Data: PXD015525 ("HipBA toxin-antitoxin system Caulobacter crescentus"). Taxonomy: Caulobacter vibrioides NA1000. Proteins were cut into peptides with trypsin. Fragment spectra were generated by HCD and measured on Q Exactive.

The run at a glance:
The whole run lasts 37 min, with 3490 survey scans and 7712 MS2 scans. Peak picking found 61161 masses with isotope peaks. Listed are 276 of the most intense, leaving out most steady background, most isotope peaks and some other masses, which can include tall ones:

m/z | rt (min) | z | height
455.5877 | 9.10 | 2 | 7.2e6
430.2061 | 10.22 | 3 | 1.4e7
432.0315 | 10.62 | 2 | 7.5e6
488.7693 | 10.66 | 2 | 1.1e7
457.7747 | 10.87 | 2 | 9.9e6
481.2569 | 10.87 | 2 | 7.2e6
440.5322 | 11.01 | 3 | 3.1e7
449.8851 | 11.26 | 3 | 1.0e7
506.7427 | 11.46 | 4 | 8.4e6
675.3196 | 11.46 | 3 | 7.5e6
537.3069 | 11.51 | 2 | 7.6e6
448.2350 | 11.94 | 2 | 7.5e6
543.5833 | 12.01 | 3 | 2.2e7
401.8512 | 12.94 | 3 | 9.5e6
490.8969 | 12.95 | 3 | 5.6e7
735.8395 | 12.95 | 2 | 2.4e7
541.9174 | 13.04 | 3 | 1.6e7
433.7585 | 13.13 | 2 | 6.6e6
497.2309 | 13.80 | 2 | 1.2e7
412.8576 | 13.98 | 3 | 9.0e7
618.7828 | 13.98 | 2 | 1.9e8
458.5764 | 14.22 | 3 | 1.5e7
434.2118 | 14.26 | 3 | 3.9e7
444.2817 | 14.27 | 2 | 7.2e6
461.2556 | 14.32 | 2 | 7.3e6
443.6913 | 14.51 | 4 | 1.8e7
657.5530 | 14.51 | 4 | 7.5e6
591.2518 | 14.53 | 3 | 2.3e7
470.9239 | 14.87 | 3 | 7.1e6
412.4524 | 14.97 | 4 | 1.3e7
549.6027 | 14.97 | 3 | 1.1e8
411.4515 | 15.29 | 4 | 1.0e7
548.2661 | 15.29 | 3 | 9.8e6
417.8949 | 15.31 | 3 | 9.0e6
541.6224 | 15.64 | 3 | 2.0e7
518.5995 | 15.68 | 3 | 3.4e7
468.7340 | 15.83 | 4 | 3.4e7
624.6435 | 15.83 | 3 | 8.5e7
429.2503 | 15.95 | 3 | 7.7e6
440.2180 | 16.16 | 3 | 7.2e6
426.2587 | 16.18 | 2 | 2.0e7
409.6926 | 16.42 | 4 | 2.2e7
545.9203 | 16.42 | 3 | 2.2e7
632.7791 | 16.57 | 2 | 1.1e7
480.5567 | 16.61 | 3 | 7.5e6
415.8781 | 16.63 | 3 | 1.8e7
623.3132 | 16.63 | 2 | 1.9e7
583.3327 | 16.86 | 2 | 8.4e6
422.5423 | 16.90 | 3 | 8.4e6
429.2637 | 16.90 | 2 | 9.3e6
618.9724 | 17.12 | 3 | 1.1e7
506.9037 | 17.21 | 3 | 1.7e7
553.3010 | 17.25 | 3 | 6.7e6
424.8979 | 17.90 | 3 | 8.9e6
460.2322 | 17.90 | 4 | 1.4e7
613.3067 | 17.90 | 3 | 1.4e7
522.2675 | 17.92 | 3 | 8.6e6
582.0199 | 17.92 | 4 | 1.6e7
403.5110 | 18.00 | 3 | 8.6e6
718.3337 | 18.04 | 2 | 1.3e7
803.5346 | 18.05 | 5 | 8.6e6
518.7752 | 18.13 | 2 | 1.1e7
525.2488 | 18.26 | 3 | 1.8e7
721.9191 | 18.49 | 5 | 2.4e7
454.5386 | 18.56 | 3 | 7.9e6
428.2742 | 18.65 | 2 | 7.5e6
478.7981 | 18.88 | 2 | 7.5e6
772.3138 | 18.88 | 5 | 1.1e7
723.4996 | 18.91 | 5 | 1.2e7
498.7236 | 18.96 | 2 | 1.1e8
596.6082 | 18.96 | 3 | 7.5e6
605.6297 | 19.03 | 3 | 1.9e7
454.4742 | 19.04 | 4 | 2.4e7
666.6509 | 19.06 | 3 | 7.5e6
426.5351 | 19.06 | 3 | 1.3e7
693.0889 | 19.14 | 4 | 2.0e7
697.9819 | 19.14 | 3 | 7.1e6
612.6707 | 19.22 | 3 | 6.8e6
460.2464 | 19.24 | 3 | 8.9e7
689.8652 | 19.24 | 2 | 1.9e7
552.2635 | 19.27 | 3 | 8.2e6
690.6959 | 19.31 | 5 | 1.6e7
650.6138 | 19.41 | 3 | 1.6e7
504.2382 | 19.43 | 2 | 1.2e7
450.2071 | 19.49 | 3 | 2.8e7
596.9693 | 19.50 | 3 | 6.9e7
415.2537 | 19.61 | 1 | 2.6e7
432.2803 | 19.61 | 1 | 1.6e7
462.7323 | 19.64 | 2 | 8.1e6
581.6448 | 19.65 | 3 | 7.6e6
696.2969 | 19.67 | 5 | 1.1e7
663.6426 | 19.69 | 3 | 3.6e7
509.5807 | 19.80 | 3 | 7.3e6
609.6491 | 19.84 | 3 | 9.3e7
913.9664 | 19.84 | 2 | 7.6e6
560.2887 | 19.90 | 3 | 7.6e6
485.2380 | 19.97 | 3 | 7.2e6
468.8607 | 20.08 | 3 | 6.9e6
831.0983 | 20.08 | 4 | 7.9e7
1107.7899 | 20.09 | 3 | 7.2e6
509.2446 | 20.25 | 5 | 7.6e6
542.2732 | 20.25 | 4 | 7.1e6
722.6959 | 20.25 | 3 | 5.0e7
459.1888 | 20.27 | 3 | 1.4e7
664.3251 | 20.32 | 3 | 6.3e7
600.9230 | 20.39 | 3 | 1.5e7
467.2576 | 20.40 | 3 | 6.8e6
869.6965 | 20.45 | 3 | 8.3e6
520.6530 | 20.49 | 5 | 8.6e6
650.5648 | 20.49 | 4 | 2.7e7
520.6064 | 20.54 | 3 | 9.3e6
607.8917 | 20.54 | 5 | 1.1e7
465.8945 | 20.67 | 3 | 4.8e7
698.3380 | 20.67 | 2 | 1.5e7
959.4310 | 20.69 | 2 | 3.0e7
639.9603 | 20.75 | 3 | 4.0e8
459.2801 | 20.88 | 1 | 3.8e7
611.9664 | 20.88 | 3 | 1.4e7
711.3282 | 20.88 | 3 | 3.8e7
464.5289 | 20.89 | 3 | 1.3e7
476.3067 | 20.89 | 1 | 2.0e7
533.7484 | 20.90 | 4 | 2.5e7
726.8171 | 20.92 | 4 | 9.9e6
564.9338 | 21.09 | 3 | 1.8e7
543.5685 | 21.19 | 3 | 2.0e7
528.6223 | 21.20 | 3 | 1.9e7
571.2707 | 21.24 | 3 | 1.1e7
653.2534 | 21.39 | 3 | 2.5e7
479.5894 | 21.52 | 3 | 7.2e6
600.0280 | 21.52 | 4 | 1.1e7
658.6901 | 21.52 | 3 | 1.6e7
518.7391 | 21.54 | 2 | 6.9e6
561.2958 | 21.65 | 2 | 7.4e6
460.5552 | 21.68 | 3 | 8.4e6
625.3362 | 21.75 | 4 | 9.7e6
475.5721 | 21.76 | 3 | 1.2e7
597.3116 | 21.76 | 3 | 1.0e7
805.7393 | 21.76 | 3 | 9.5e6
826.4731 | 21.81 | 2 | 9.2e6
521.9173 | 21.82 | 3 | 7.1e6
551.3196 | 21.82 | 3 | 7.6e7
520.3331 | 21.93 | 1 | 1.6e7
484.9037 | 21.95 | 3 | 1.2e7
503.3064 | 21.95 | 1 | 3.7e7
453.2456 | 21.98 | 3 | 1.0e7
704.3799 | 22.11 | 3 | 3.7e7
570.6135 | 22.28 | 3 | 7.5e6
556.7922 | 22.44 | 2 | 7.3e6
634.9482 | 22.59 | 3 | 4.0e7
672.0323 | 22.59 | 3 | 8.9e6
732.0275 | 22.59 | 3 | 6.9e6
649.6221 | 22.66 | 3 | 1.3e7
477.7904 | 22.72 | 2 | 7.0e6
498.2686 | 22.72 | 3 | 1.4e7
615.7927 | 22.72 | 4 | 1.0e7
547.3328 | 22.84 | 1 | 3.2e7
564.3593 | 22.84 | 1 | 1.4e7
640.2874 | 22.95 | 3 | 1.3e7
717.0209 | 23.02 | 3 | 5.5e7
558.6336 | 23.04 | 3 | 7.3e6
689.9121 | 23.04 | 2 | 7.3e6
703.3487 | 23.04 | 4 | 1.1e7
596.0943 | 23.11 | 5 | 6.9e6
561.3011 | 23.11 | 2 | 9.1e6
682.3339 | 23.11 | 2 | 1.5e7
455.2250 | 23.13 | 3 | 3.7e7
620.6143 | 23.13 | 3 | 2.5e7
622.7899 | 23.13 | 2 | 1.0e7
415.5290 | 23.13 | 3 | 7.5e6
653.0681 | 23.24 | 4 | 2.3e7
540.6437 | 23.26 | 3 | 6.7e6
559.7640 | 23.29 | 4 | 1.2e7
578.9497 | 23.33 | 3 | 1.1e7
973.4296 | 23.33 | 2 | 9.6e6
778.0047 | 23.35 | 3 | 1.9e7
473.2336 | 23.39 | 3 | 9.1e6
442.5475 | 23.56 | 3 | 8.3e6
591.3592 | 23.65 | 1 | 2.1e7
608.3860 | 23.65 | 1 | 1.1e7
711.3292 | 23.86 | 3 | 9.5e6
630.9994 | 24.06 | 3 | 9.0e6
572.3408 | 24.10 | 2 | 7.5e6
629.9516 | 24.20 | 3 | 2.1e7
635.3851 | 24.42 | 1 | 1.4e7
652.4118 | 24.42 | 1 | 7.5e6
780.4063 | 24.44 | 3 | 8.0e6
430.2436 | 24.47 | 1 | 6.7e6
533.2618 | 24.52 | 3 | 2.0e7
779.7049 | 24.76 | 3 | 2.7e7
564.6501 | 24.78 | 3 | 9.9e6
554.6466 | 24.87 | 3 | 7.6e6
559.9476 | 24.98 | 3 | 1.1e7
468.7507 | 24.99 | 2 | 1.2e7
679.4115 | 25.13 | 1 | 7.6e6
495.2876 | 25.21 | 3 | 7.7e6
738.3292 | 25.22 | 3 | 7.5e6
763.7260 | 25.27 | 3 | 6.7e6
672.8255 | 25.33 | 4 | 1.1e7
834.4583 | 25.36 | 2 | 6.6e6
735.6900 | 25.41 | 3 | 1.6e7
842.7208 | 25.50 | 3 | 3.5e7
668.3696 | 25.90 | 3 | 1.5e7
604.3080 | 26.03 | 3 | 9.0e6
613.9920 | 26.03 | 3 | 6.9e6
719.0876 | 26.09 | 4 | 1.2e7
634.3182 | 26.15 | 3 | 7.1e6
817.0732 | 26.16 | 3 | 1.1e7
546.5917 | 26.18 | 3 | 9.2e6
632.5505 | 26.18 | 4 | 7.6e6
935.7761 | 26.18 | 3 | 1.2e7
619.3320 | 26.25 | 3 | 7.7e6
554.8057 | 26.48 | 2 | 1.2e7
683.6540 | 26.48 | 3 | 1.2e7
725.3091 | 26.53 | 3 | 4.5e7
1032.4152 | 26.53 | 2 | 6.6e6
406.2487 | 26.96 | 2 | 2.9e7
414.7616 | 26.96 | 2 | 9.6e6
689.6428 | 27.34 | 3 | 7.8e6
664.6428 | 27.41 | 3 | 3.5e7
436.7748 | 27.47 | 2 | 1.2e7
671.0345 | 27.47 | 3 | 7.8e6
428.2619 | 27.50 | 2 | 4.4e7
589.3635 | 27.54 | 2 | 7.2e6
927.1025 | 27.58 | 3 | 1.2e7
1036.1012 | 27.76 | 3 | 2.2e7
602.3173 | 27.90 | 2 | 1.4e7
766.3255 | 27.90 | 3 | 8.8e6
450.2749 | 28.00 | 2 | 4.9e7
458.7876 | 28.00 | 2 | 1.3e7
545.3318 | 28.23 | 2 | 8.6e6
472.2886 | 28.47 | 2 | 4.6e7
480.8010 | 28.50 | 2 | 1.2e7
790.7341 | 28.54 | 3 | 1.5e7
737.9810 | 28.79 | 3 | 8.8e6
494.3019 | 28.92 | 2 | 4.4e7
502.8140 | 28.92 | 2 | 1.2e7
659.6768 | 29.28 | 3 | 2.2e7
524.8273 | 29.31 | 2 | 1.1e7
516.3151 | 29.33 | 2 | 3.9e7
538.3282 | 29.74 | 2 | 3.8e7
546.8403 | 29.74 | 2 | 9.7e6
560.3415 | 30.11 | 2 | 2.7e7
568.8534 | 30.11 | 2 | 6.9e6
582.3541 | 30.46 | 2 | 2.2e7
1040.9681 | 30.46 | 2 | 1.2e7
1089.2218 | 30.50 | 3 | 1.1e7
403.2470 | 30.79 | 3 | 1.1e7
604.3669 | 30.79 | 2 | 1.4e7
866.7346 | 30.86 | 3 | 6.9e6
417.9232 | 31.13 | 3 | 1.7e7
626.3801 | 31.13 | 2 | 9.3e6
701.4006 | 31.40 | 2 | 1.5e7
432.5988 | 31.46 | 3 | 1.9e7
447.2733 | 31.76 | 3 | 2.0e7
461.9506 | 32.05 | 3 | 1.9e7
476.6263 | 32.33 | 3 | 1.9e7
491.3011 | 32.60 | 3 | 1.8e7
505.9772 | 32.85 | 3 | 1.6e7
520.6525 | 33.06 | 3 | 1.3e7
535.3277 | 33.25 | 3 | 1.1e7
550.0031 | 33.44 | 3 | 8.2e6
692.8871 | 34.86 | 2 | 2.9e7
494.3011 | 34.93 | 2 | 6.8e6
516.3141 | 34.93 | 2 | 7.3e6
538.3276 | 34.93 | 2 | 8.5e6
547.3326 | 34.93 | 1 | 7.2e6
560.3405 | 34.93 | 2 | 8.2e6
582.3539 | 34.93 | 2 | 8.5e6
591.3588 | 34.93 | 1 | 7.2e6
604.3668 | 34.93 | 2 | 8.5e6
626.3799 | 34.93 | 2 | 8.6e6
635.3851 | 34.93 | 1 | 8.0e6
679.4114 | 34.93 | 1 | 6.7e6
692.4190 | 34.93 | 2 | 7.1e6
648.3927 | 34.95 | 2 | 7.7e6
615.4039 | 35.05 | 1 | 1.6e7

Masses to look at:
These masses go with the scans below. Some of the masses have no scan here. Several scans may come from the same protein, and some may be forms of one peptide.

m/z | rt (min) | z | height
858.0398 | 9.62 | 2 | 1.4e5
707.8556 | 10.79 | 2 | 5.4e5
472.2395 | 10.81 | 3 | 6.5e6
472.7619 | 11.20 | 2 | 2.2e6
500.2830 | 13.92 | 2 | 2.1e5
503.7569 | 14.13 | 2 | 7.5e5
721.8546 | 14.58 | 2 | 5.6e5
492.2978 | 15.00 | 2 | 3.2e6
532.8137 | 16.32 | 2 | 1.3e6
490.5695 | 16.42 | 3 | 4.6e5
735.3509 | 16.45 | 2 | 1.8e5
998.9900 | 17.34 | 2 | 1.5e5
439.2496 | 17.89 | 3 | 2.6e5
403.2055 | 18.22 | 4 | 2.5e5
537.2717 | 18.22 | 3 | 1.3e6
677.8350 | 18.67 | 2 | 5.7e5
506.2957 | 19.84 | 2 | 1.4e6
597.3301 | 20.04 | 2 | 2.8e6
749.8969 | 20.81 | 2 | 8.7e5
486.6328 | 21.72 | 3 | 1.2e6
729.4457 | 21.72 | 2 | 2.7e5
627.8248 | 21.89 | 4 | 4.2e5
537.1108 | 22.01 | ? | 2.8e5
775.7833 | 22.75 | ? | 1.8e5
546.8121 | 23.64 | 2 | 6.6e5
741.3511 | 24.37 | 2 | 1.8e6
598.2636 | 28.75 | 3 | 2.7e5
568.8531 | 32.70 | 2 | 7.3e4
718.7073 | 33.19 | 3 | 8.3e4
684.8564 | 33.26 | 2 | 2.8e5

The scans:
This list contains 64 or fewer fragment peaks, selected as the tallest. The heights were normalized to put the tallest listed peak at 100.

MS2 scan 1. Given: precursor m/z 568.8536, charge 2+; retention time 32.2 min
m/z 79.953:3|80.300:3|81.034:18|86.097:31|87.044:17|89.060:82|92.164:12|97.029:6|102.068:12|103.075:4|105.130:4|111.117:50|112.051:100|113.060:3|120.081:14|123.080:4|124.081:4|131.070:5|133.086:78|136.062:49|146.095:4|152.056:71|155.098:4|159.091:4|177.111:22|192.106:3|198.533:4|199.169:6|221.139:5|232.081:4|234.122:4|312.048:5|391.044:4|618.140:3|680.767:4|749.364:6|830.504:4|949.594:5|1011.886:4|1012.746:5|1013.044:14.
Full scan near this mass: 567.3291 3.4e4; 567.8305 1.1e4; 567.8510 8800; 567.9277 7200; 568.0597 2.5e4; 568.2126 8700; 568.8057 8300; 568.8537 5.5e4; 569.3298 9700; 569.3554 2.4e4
Top hit: none found

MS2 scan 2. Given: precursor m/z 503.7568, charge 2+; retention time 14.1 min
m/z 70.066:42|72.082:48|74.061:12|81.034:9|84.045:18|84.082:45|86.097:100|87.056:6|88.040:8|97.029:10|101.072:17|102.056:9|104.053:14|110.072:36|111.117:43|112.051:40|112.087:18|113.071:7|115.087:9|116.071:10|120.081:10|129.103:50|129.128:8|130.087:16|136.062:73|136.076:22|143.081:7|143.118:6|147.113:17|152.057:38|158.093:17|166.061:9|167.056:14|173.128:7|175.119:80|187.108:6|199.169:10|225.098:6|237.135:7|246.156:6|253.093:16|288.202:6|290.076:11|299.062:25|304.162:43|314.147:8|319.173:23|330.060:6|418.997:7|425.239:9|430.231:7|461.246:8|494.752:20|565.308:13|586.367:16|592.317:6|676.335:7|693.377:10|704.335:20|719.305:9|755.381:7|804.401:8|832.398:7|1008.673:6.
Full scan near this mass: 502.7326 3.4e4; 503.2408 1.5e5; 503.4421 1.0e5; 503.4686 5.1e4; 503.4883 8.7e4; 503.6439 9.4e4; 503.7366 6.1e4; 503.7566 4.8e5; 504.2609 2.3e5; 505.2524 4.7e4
Top hit: [+27.9949]-ERQGGYIR
Chance of being right: 0.45
Source protein: Large ribosomal subunit protein bL17 (rplQ, B8H4G0), if the peptide is right
Fragment matches: 84.045: E-H2O immonium, 86.097: L/I immonium, 101.072: Q immonium, 102.056: E immonium, 112.087: R-NH3 immonium, 136.076: Y immonium, 158.093: y1-NH3, 175.119: y1, 288.202: y2, 314.147: b2, 425.239: y7^2+, 494.752: precursor-H2O^2+, 565.308: y5, 676.335: y6-NH3, 693.377: y6, 719.305: b6, 804.401: a7, 832.398: b7

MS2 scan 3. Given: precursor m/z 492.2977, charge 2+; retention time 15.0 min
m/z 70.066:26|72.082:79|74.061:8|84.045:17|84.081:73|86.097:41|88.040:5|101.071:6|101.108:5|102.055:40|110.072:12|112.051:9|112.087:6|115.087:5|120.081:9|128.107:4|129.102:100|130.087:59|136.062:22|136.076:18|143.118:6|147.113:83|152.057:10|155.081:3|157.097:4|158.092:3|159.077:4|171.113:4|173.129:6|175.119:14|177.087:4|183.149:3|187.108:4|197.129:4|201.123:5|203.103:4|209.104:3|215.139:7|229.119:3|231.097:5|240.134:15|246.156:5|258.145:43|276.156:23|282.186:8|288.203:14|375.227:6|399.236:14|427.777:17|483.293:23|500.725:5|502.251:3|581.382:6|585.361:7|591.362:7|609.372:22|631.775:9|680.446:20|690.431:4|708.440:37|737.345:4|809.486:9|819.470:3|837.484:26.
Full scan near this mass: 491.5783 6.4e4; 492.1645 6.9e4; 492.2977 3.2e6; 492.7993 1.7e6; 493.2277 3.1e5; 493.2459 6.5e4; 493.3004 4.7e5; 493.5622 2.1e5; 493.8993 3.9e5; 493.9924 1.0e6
Top hit: ELRPIVEK
Chance of being right: 0.99
Source protein: Large ribosomal subunit protein bL17 (rplQ, B8H4G0)
Fragment matches: 70.066: P immonium, 72.082: V immonium, 84.045: E-H2O immonium, 84.081: K-NH3 immonium, 86.097: L/I immonium, 101.108: K immonium, 102.055: a1, 112.087: R-NH3 immonium, 129.102: y1-H2O, 130.087: y1-NH3, 147.113: y1, 201.123: VE-CO internal, 215.139: a2, 229.119: VE internal, 240.134: b4-NH3^2+, 258.145: y2-H2O, 276.156: y2, 375.227: y3, 399.236: b3, 427.777: y7^2+, 483.293: precursor-H2O^2+, 581.382: a5, 585.361: y5, 591.362: b5-H2O, 609.372: b5, 680.446: a6, 690.431: b6-H2O, 708.440: b6, 809.486: a7, 819.470: b7-H2O, 837.484: b7

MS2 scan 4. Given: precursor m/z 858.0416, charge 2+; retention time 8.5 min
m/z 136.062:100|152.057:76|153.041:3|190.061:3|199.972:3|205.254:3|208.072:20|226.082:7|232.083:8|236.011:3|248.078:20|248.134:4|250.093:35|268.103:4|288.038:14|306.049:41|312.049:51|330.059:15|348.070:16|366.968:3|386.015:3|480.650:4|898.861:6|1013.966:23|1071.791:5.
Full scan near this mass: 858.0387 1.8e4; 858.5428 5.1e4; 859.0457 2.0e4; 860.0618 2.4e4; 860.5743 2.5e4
Top hit: none found

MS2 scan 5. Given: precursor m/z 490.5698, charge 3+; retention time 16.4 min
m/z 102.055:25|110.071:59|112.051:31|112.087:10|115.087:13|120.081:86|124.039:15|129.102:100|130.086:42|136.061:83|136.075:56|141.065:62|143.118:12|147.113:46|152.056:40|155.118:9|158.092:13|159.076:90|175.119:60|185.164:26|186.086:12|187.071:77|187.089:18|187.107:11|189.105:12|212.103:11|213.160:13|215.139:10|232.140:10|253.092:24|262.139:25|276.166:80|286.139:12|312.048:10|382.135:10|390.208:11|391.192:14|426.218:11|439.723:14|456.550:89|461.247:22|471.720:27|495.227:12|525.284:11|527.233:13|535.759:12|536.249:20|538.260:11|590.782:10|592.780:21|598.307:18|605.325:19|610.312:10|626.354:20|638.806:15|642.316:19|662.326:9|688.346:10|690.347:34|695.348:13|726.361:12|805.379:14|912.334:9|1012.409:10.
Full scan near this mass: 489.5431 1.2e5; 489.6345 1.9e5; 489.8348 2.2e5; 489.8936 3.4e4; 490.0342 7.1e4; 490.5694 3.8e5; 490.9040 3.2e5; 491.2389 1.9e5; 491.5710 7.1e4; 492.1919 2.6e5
Top hit: GEVLEHDPM[+15.9949]ALDK
Chance of being right: 0.99
Source protein: Small ribosomal subunit protein uS3 (rpsC, B8H4E0)
Fragment matches: 102.055: E immonium, 110.071: H immonium, 129.102: y1-H2O, 130.086: y1-NH3, 147.113: y1, 159.076: a2, 187.071: b2, 262.139: y2, 286.139: b3, 382.135: EHD internal, 439.723: y8-CH4SO^2+, 471.720: y8^2+, 527.233: y9-H2O^2+, 592.780: y10^2+, 642.316: y11^2+, 690.347: y6, 805.379: y7

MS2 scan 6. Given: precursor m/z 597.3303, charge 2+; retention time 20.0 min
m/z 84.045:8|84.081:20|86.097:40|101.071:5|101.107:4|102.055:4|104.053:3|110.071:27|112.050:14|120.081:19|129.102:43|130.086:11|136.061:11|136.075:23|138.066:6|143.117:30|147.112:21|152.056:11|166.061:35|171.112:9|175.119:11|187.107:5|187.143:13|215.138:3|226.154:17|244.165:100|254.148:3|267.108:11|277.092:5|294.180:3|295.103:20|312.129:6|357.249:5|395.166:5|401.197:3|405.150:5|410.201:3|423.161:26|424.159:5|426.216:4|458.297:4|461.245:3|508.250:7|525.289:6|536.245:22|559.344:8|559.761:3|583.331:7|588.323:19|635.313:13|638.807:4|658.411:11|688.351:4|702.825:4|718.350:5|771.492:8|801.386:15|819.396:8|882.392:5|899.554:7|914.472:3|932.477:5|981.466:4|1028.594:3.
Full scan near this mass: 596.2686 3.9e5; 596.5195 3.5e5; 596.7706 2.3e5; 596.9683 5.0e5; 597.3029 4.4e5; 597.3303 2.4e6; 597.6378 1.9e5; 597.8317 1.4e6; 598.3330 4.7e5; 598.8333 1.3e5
Top hit: [+27.9949]-HEQIVTTLPK
Chance of being right: 0.90
Source protein: Large ribosomal subunit protein bL17 (rplQ, B8H4G0)
Fragment matches: 84.045: E-H2O immonium, 84.081: K-NH3 immonium, 86.097: L/I immonium, 101.071: Q immonium, 101.107: K immonium, 102.055: E immonium, 110.071: H immonium, 129.102: y1-H2O, 130.086: y1-NH3, 138.066: a1, 147.112: y1, 166.061: b1, 187.143: TL-CO internal, 215.138: TL internal, 226.154: y2-H2O, 244.165: y2, 267.108: a2, 277.092: b2-H2O, 295.103: b2, 357.249: y3, 395.166: a3, 405.150: b3-H2O, 410.201: b7-H2O^2+, 423.161: b3, 458.297: y4, 508.250: a4, 536.245: b4, 559.344: y5, 588.323: precursor-H2O^2+, 635.313: b5, 658.411: y6, 718.350: b6-H2O, 771.492: y7, 819.396: b7-H2O, 899.554: y8, 932.477: b8-H2O, 1028.594: y9

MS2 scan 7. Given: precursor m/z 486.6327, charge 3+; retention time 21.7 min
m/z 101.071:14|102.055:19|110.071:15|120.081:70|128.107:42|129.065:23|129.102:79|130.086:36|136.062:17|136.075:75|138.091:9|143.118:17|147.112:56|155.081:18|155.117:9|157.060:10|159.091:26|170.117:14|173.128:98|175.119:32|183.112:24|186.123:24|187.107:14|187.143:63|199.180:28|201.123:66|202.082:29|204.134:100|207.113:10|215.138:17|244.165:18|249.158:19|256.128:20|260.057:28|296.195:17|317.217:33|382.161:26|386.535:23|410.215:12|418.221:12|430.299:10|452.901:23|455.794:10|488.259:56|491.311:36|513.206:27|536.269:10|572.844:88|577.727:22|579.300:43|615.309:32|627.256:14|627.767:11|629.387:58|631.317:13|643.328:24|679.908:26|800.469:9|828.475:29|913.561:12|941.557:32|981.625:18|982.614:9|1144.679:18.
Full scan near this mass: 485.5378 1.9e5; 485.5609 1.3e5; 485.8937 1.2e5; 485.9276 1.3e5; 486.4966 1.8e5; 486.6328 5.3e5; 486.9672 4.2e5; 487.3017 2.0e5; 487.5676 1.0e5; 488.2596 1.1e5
Top hit: VTIYAARPGVIIGK
Chance of being right: 0.99
Source protein: Small ribosomal subunit protein uS3 (rpsC, B8H4E0)
Fragment matches: 129.102: y1-H2O, 130.086: y1-NH3, 136.075: Y immonium, 147.112: y1, 155.081: PG internal, 173.128: a2, 183.112: b2-H2O, 186.123: y2-H2O, 187.107: y2-NH3, 187.143: TI-CO internal, 201.123: b2, 204.134: y2, 215.138: TI internal, 296.195: b3-H2O, 317.217: y3, 430.299: y4, 455.794: y9^2+, 491.311: y10^2+, 572.844: y11^2+, 629.387: y12^2+, 679.908: y13^2+, 981.625: y10, 1144.679: y11

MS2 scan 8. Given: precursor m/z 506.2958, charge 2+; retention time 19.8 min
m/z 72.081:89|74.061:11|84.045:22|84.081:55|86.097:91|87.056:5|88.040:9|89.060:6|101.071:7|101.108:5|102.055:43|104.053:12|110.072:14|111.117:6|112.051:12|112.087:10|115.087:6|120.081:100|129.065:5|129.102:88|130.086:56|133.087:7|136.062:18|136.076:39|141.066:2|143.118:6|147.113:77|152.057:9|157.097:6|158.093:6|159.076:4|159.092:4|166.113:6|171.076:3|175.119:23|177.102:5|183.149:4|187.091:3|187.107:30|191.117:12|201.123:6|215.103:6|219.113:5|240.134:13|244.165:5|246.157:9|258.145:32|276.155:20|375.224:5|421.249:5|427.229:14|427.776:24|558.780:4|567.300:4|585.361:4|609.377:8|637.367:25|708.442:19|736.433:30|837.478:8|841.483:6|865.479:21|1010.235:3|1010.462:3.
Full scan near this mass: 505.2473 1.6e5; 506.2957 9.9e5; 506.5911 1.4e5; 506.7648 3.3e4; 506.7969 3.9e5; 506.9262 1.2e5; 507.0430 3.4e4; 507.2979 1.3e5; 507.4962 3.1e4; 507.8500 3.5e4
Compared with scan 3, this peptide measures about 28.00 Da heavier. Recurring here: that scan's y1, y2, y3, y5 and y7^2+. Shifted by that mass: that scan's b3 to 427.229, b5 to 637.367, b6 to 736.433, b7 to 865.479.
Top hit: [+27.9949]-ELRPIVEK
Chance of being right: 0.65
Source protein: Large ribosomal subunit protein bL17 (rplQ, B8H4G0), if the peptide is right
Fragment matches: 72.081: V immonium, 84.045: E-H2O immonium, 84.081: K-NH3 immonium, 86.097: L/I immonium, 101.108: K immonium, 102.055: E immonium, 112.087: R-NH3 immonium, 129.102: y1-H2O, 130.086: y1-NH3, 147.113: y1, 258.145: y2-H2O, 276.155: y2, 375.224: y3, 427.229: b3, 427.776: y7^2+, 585.361: y5, 637.367: b5, 708.442: a6, 736.433: b6, 837.478: a7, 865.479: b7

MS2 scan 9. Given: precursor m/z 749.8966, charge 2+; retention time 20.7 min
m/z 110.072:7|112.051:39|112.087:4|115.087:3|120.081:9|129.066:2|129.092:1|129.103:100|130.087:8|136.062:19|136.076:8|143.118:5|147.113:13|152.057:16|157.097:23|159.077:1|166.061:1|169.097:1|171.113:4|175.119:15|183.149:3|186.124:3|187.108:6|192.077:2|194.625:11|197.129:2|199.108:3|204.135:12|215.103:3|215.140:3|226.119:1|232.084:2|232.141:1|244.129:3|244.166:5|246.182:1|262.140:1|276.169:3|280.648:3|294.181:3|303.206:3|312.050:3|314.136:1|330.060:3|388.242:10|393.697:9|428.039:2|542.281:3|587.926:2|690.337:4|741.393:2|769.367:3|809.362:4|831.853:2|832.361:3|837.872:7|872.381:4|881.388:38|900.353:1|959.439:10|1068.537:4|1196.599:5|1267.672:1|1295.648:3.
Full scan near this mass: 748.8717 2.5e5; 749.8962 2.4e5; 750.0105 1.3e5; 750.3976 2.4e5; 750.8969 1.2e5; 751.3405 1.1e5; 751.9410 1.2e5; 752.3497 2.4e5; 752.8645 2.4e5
Top hit: [-17.0265]-QAISSVRDVEQVGK
Chance of being right: 0.90
Source protein: Large ribosomal subunit protein bL17 (rplQ, B8H4G0)
Fragment matches: 112.087: R-NH3 immonium, 129.103: y1-H2O, 130.087: y1-NH3, 147.113: y1, 186.124: y2-H2O, 187.108: y2-NH3, 204.135: y2, 303.206: y3, 741.393: precursor-NH3^2+, 1068.537: b10, 1196.599: b11, 1267.672: a12, 1295.648: b12

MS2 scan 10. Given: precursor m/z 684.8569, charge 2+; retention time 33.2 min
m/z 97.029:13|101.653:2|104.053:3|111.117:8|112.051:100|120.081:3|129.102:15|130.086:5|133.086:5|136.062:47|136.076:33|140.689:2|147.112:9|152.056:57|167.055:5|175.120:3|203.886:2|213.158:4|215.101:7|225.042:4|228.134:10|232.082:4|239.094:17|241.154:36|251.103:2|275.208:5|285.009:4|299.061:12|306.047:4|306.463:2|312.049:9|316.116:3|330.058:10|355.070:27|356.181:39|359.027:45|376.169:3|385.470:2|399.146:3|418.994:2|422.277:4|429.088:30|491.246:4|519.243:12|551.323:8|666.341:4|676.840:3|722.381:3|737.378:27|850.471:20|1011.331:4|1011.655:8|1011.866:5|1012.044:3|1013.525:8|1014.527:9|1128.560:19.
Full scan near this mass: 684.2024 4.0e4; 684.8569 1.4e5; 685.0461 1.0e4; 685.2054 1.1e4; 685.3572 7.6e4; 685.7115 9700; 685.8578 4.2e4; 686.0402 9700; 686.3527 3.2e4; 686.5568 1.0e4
Top hit: [+27.9949]-IVDYLADEFKK
Chance of being right: 0.85
Source protein: Chaperone protein DnaK (dnaK, P20442)
Fragment matches: 120.081: F immonium, 129.102: y1-H2O, 130.086: y1-NH3, 136.076: Y immonium, 147.112: y1, 213.158: a2, 241.154: b2, 275.208: y2, 356.181: b3, 422.277: y3, 491.246: a4, 519.243: b4, 551.323: y4, 666.341: y5, 737.378: y6, 850.471: y7, 1013.525: y8, 1014.527: y8 isotope, 1128.560: y9

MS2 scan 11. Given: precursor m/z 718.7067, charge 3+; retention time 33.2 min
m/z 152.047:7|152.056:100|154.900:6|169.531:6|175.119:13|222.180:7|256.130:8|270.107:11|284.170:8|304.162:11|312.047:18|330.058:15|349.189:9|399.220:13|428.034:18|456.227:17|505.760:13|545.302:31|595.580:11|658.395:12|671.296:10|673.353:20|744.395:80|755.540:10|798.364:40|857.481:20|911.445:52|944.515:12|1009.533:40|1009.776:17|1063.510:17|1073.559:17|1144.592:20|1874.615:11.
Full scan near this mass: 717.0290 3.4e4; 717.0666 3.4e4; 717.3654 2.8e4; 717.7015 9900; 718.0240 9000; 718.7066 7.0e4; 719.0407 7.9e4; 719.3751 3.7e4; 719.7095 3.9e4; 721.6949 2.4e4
Top hit: [+27.9949]-KPETDAQLVAESIAQQLER
Chance of being right: 0.75
Source protein: Small ribosomal subunit protein uS3 (rpsC, B8H4E0), if the peptide is right
Fragment matches: 175.119: y1, 304.162: y2, 456.227: b8^2+, 505.760: b9^2+, 545.302: y4, 673.353: y5, 744.395: y6, 798.364: b7, 857.481: y7, 911.445: b8, 944.515: y8, 1073.559: y9, 1144.592: y10

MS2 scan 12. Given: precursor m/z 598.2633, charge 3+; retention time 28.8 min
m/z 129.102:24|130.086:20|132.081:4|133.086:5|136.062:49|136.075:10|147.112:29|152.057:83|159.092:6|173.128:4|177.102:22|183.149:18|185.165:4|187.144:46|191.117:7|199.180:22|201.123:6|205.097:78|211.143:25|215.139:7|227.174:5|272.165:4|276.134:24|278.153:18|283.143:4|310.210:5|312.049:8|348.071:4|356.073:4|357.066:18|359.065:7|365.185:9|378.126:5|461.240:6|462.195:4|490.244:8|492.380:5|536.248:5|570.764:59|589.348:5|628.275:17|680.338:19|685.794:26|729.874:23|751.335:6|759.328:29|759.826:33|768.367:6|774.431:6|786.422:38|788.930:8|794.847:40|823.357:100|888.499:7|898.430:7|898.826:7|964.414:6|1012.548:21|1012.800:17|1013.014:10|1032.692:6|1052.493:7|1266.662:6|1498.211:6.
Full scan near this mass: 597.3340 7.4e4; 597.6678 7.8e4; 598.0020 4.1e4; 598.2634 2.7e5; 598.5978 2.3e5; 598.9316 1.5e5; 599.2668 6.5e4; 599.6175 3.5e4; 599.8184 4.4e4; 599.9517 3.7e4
Top hit: FGAFDDWRDFGNSMK
Chance of being right: 0.99
Source protein: Immunity protein 8 of polymorphic toxin system (CCNA_01244, A0A0H3C626)
Fragment matches: 129.102: y1-H2O, 130.086: y1-NH3, 147.112: y1, 159.092: W immonium, 177.102: a2, 205.097: b2, 276.134: b3, 278.153: y2, 365.185: y3, 378.126: FDD internal, 536.248: y5, 570.764: y9^2+, 628.275: y10^2+, 685.794: y11^2+, 759.328: y12^2+, 759.826: y12^2+ isotope, 794.847: y13^2+, 823.357: y14^2+

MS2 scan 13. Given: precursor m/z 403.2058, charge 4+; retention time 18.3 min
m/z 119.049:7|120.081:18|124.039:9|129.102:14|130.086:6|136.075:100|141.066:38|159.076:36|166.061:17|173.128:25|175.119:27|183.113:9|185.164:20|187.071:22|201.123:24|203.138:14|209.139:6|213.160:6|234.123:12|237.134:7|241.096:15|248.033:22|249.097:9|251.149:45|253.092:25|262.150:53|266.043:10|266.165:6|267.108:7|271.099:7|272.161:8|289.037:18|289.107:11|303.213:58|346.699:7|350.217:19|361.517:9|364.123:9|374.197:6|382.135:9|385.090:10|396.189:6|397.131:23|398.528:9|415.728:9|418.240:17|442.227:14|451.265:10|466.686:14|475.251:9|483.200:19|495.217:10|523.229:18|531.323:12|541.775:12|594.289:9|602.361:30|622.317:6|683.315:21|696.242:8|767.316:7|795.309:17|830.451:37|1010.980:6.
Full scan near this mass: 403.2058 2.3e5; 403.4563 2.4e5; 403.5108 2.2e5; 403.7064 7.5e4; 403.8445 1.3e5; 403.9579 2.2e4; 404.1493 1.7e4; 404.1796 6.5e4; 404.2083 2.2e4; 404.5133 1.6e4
Relative to scan 5, the neutral mass is about 140.11 Da heavier. The peaks in common include scan 5's b2. Shifted by that mass, divided by the ion's charge: that scan's y6 to 830.451 (y7 here), y8^2+ to 541.775 (y9^2+ here).
Top hit: GEVLEHDPMALDKR
Chance of being right: 0.99
Source protein: Small ribosomal subunit protein uS3 (rpsC, B8H4E0)
Fragment matches: 159.076: a2, 175.119: y1, 187.071: b2, 266.165: y4^2+, 303.213: y2, 361.517: y9^3+, 364.123: EHD-H2O internal, 382.135: EHD internal, 415.728: y7^2+, 418.240: y3, 442.227: y11^3+, 475.251: y12^3+, 495.217: LEHD internal, 531.323: y4, 541.775: y9^2+, 602.361: y5, 830.451: y7

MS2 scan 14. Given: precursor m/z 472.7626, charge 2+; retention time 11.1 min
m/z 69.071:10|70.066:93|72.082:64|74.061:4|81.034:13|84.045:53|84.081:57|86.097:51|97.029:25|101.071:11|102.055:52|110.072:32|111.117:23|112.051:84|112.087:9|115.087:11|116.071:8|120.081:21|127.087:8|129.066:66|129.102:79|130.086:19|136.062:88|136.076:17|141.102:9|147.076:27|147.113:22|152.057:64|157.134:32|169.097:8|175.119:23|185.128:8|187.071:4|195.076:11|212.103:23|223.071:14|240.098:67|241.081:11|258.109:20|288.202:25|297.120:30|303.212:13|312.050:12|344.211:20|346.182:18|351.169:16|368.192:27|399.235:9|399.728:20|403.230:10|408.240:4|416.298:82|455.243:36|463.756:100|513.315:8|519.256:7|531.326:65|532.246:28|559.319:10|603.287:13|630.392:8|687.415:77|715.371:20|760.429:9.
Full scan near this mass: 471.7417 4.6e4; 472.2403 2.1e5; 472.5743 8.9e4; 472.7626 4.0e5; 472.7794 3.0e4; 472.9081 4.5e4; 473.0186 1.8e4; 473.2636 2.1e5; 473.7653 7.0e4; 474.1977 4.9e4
Top hit: EQGVDLRK
Chance of being right: 0.99
Source protein: Chaperone protein DnaK (dnaK, P20442)
Fragment matches: 72.082: V immonium, 84.045: E-H2O immonium, 84.081: K-NH3 immonium, 86.097: L/I immonium, 101.071: Q immonium, 102.055: a1, 112.087: R-NH3 immonium, 129.102: y1-H2O, 130.086: y1-NH3, 147.113: y1, 240.098: b2-H2O, 241.081: b2-NH3, 258.109: b2, 297.120: b3-H2O, 303.212: y2, 344.211: y6^2+, 399.235: y7-H2O^2+, 399.728: y7-NH3^2+, 408.240: y7^2+, 416.298: y3, 463.756: precursor-H2O^2+, 513.315: y4-H2O, 531.326: y4, 630.392: y5, 687.415: y6
Likely co-fragmented peptide: RLATESGPAGEGGGR/3 at m/z 472.24, with 175.119: y1, 346.182: y4, 532.246: y6, 603.287: y7, 715.371: b7

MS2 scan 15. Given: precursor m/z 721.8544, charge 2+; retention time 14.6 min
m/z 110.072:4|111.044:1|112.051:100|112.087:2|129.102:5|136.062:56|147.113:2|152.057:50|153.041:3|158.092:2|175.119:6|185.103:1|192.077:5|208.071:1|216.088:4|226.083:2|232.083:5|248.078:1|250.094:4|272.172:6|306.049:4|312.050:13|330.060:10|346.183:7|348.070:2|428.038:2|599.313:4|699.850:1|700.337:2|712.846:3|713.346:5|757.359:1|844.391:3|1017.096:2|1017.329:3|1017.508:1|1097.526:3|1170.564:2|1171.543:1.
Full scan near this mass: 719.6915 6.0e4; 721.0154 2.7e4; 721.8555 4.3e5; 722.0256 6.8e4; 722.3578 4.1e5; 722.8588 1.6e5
Top hit: [+27.9949]-RLATESGPAGEGGGR
Chance of being right: 0.35
Source protein: Small ribosomal subunit protein uS3 (rpsC, B8H4E0), if the peptide is right
Fragment matches: 112.087: R-NH3 immonium, 158.092: y1-NH3, 175.119: y1, 185.103: b1, 346.183: y4, 599.313: b5, 700.337: y8, 712.846: precursor-H2O^2+, 713.346: precursor-NH3^2+, 757.359: y9, 844.391: y10, 1097.526: b11

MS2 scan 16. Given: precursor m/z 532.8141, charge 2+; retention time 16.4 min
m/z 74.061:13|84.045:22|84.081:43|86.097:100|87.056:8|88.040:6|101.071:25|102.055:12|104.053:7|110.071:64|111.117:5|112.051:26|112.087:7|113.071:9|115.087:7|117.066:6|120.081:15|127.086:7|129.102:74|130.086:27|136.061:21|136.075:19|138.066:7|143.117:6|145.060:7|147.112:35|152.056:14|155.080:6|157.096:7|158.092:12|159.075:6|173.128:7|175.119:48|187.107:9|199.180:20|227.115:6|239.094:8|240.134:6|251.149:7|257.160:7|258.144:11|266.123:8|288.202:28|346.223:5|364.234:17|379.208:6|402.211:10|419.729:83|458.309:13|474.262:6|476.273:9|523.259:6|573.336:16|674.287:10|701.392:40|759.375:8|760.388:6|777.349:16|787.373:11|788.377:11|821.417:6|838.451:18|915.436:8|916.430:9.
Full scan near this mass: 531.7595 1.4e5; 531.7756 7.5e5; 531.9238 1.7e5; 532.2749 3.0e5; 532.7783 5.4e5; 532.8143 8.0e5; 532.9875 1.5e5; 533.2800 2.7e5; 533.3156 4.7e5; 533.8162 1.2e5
Top hit: LLHQDLAVR
Chance of being right: 0.99
Source protein: Small ribosomal subunit protein uS3 (rpsC, B8H4E0)
Fragment matches: 84.045: Q-NH3 immonium, 86.097: L/I immonium, 88.040: D immonium, 101.071: Q immonium, 110.071: H immonium, 112.087: R-NH3 immonium, 158.092: y1-NH3, 175.119: y1, 199.180: a2, 251.149: LH internal, 257.160: y2-NH3, 266.123: HQ internal, 346.223: b3-H2O, 364.234: b3, 379.208: LHQ internal, 419.729: y7^2+, 458.309: y4, 476.273: y8^2+, 573.336: y5, 701.392: y6, 838.451: y7

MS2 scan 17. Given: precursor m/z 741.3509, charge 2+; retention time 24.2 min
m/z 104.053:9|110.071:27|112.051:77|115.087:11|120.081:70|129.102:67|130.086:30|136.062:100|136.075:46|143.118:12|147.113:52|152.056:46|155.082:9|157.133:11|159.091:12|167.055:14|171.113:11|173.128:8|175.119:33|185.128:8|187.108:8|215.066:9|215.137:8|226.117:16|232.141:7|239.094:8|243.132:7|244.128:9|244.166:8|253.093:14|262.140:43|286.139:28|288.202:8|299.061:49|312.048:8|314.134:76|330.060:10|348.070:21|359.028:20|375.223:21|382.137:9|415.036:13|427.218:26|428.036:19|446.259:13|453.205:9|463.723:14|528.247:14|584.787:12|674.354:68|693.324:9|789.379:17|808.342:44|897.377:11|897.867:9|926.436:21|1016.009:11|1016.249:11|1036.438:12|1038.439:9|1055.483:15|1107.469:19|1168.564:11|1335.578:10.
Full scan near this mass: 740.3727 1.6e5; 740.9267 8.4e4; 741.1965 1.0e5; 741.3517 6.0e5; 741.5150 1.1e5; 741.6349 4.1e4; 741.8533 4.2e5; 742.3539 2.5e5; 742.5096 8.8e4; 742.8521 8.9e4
Top hit: [+27.9949]-GEVLEHDPMALDK
Chance of being right: 0.85
Source protein: Small ribosomal subunit protein uS3 (rpsC, B8H4E0)
Fragment matches: 104.053: M immonium, 110.071: H immonium, 129.102: y1-H2O, 130.086: y1-NH3, 147.113: y1, 157.133: AL-CO internal, 185.128: AL internal, 215.066: b2, 215.137: LE-CO internal, 243.132: LE internal, 244.128: y2-H2O, 253.093: HD internal, 262.140: y2, 286.139: a3, 314.134: b3, 375.223: y3, 382.137: EHD internal, 427.218: b4, 446.259: y4, 453.205: b8^2+, 463.723: y8^2+, 528.247: y9^2+, 584.787: y10^2+, 674.354: y6, 693.324: b6, 789.379: y7, 808.342: b7, 926.436: y8, 1036.438: b9, 1055.483: y9, 1107.469: b10, 1168.564: y10, 1335.578: b12

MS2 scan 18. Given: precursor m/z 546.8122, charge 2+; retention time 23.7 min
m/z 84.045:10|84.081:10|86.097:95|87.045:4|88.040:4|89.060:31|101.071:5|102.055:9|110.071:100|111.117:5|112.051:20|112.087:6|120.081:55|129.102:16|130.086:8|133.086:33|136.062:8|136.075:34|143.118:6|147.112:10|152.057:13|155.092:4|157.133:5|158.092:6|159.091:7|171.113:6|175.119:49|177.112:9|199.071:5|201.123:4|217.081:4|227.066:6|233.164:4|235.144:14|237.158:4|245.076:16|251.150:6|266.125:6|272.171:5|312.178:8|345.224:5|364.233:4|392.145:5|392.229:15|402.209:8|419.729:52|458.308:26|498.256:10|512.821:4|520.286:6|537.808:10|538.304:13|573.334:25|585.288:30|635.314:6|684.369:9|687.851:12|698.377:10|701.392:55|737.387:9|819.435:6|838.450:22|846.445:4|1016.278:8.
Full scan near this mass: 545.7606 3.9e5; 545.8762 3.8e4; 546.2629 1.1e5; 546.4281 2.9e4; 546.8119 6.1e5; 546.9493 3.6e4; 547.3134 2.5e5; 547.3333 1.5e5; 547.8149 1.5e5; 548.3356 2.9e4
Relative to scan 16, this peptide measures about 28.00 Da heavier. The peaks in common include scan 16's y1, y4, y5, y6, y7 and y7^2+. Moved by the same mass: that scan's b3 to 392.229.
Top hit: [+27.9949]-LLHQDLAVR
Chance of being right: 0.85
Source protein: Small ribosomal subunit protein uS3 (rpsC, B8H4E0)
Fragment matches: 84.045: Q-NH3 immonium, 86.097: L/I immonium, 88.040: D immonium, 101.071: Q immonium, 110.071: H immonium, 112.087: R-NH3 immonium, 143.118: AV-CO internal, 158.092: y1-NH3, 171.113: AV internal, 175.119: y1, 237.158: b2-H2O, 251.150: LH internal, 266.125: HQ internal, 345.224: y3, 364.233: a3, 392.229: b3, 419.729: y7^2+, 458.308: y4, 520.286: b4, 537.808: precursor-H2O^2+, 573.334: y5, 635.314: b5, 684.369: y6-NH3, 701.392: y6, 819.435: b7, 838.450: y7

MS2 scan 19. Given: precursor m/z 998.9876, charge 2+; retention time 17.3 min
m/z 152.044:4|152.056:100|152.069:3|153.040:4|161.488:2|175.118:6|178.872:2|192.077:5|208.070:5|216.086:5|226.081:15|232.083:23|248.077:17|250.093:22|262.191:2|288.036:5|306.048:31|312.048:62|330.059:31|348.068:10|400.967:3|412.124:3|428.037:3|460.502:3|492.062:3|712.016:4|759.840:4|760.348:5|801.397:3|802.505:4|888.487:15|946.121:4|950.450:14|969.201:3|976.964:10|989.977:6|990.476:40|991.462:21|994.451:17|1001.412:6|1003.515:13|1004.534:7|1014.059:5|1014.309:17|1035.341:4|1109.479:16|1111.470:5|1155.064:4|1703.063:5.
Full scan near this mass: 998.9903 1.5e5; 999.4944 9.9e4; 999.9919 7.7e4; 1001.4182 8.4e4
Top hit: RSQTFSTADDNQSAVTIR
Chance of being right: 0.60
Source protein: Chaperone protein DnaK (dnaK, P20442), if the peptide is right
Fragment matches: 175.118: y1, 888.487: y8, 989.977: precursor-H2O^2+, 990.476: precursor-NH3^2+, 994.451: b9, 1003.515: y9, 1109.479: b10

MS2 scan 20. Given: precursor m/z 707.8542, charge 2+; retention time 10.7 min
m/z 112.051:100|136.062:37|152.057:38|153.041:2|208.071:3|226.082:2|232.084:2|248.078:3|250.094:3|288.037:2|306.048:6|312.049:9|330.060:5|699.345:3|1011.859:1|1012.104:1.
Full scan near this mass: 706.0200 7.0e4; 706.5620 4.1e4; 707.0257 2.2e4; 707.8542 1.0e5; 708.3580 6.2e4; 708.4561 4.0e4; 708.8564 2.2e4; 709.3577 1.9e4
Top hit: RLATESGPAGEGGGR
Chance of being right: 0.60
Source protein: Small ribosomal subunit protein uS3 (rpsC, B8H4E0), if the peptide is right
Fragment matches: 699.345: precursor-NH3^2+

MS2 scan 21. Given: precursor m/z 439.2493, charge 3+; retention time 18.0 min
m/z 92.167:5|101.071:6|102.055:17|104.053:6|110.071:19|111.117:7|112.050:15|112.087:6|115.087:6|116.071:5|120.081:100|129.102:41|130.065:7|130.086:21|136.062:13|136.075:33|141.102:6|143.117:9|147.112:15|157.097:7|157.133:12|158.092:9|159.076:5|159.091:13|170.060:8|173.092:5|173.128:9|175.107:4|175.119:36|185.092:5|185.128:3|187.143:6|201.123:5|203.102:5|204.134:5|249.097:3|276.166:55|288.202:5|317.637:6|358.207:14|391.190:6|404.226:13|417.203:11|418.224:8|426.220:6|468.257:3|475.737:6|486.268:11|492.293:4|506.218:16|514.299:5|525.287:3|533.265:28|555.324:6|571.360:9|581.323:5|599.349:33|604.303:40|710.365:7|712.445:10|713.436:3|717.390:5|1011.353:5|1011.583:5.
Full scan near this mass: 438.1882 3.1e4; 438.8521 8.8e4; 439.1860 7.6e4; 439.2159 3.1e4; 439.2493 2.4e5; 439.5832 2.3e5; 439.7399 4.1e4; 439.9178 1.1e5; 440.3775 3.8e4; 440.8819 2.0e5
Top hit: ERVTLLAEQTR
Chance of being right: 0.99
Source protein: Dimethylallyltransferase/geranyltranstransferase (CCNA_02150, A0A0H3C9P5)
Fragment matches: 101.071: Q immonium, 102.055: a1, 112.087: R-NH3 immonium, 158.092: y1-NH3, 175.119: y1, 276.166: y2, 404.226: y3, 468.257: b4-H2O, 486.268: b4, 533.265: y4, 571.360: a5, 599.349: b5, 604.303: y5, 712.445: b6, 717.390: y6

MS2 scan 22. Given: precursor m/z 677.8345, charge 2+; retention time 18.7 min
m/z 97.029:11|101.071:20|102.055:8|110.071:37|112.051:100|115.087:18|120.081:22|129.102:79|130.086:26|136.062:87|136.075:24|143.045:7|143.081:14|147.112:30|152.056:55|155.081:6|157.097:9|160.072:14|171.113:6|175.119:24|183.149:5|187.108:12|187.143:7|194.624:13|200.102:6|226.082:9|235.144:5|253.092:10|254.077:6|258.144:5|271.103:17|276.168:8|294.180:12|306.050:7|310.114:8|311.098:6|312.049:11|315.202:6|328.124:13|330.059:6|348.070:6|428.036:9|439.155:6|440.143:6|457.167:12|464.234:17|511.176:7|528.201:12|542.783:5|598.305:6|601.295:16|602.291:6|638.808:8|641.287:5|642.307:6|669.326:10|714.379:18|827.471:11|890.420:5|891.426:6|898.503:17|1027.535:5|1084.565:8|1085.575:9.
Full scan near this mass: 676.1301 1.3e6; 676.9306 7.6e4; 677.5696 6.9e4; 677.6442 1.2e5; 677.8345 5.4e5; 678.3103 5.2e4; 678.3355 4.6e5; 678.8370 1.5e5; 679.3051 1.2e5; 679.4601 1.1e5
Top hit: [+27.9949]-NQGEAILHSTEK
Chance of being right: 0.50
Source protein: Chaperone protein DnaK (dnaK, P20442), if the peptide is right
Fragment matches: 101.071: Q immonium, 102.055: E immonium, 110.071: H immonium, 129.102: y1-H2O, 130.086: y1-NH3, 143.045: b1, 147.112: y1, 253.092: b2-H2O, 254.077: b2-NH3, 258.144: y2-H2O, 271.103: b2, 310.114: b3-H2O, 311.098: b3-NH3, 328.124: b3, 439.155: b4-H2O, 440.143: b4-NH3, 457.167: b4, 464.234: y4, 511.176: b5-NH3, 528.201: b5, 542.783: y10^2+, 598.305: y11-NH3^2+, 601.295: y5, 641.287: b6, 669.326: precursor-NH3^2+, 714.379: y6, 827.471: y7, 891.426: b8, 898.503: y8, 1027.535: y9, 1084.565: y10, 1085.575: y10 isotope

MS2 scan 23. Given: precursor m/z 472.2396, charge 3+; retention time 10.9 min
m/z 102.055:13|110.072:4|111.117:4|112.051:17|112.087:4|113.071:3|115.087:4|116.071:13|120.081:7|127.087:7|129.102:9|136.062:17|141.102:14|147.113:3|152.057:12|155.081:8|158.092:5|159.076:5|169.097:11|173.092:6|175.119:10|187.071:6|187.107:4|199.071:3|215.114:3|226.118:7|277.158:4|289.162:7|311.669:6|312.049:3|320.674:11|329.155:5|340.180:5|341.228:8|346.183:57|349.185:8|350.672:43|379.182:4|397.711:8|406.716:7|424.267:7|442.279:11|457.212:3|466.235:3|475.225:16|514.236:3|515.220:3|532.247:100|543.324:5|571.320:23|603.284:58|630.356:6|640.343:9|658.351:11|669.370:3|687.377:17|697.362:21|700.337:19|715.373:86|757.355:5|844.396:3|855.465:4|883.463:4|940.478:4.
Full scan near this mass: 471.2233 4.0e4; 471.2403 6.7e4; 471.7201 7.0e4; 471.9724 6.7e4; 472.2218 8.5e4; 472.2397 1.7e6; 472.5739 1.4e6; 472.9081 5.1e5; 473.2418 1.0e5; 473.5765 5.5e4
Top hit: RLATESGPAGEGGGR
Chance of being right: 0.99
Source protein: Small ribosomal subunit protein uS3 (rpsC, B8H4E0)
Fragment matches: 102.055: E immonium, 112.087: R-NH3 immonium, 127.087: b2-NH3^2+, 141.102: PA-CO internal, 155.081: GP internal, 158.092: y1-NH3, 159.076: GE-CO internal, 169.097: PA internal, 173.092: AT internal, 175.119: y1, 187.071: GE internal, 215.114: y2-NH3, 226.118: GPA internal, 277.158: b5-H2O^2+, 289.162: y3, 320.674: b6-H2O^2+, 329.155: y4-NH3, 341.228: b3, 346.183: y4, 349.185: b7-H2O^2+, 350.672: y8^2+, 379.182: y9^2+, 397.711: b8-H2O^2+, 406.716: b8^2+, 424.267: b4-H2O, 442.279: b4, 457.212: y5-H2O, 466.235: precursor-H2O^3+, 475.225: y5, 514.236: y6-H2O, 515.220: y6-NH3, 532.247: y6, 543.324: a5, 571.320: b5, 603.284: y7, 630.356: a6, 640.343: b6-H2O, 658.351: b6, 687.377: a7, 697.362: b7-H2O, 700.337: y8, 715.373: b7, 757.355: y9, 844.396: y10, 855.465: a9, 883.463: b9, 940.478: b10

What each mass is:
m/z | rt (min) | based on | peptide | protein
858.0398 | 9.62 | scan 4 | not assigned | -
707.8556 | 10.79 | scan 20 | RLATESGPAGEGGGR (uncertain) | rpsC, if the peptide is right
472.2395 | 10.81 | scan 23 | RLATESGPAGEGGGR | rpsC
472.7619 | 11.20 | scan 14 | EQGVDLRK | dnaK
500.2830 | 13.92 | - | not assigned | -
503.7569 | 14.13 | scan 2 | [+27.9949]-ERQGGYIR (only a guess) | rplQ, if the peptide is right
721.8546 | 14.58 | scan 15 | [+27.9949]-RLATESGPAGEGGGR (only a guess) | rpsC, if the peptide is right
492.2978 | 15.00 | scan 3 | ELRPIVEK | rplQ
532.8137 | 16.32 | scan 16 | LLHQDLAVR | rpsC
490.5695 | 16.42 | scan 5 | GEVLEHDPM[+15.9949]ALDK | rpsC
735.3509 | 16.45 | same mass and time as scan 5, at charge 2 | GEVLEHDPM[+15.9949]ALDK | rpsC
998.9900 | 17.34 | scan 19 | RSQTFSTADDNQSAVTIR (uncertain) | dnaK, if the peptide is right
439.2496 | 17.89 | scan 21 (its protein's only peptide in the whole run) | ERVTLLAEQTR | Dimethylallyltransferase/geranyltranstransferase (A0A0H3C9P5) (rests on one peptide)
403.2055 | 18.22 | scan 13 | GEVLEHDPMALDKR | rpsC
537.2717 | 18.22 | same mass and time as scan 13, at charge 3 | GEVLEHDPMALDKR | rpsC
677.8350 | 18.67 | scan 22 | [+27.9949]-NQGEAILHSTEK (only a guess) | dnaK, if the peptide is right
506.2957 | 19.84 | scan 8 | [+27.9949]-ELRPIVEK (uncertain) | rplQ, if the peptide is right
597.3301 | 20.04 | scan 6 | [+27.9949]-HEQIVTTLPK | rplQ
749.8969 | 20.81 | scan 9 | [-17.0265]-QAISSVRDVEQVGK | rplQ
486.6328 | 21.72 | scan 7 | VTIYAARPGVIIGK | rpsC
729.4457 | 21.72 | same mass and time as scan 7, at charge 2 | VTIYAARPGVIIGK | rpsC
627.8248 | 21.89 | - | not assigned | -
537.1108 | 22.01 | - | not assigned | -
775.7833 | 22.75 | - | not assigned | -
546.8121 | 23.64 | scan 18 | [+27.9949]-LLHQDLAVR | rpsC
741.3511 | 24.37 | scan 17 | [+27.9949]-GEVLEHDPMALDK | rpsC
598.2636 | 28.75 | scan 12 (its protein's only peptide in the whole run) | FGAFDDWRDFGNSMK | Immunity protein 8 of polymorphic toxin system (A0A0H3C626) (rests on one peptide)
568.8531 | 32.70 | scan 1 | not assigned | -
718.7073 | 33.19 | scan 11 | [+27.9949]-KPETDAQLVAESIAQQLER (uncertain) | rpsC, if the peptide is right
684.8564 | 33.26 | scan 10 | [+27.9949]-IVDYLADEFKK | dnaK

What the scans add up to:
- Scans 3, 6 and 9: 3 peptides of Large ribosomal subunit protein bL17 (rplQ, B8H4G0). These scans cover residues 31-40, 43-50 and 65-78 of its 137 residues. Scans 2 and 8 may belong here too.
- Scans 5, 7, 13, 16, 17, 18 and 23: 5 peptides of Small ribosomal subunit protein uS3 (rpsC, B8H4E0). These scans cover residues 32-40, 66-79 and 205-232 of its 250 residues. Scans 11, 15 and 20 may belong here too.
- Scans 10 and 14: 2 peptides of Chaperone protein DnaK (dnaK, P20442). These scans cover residues 231-249 of its 631 residues. Scans 19 and 22 may belong here too.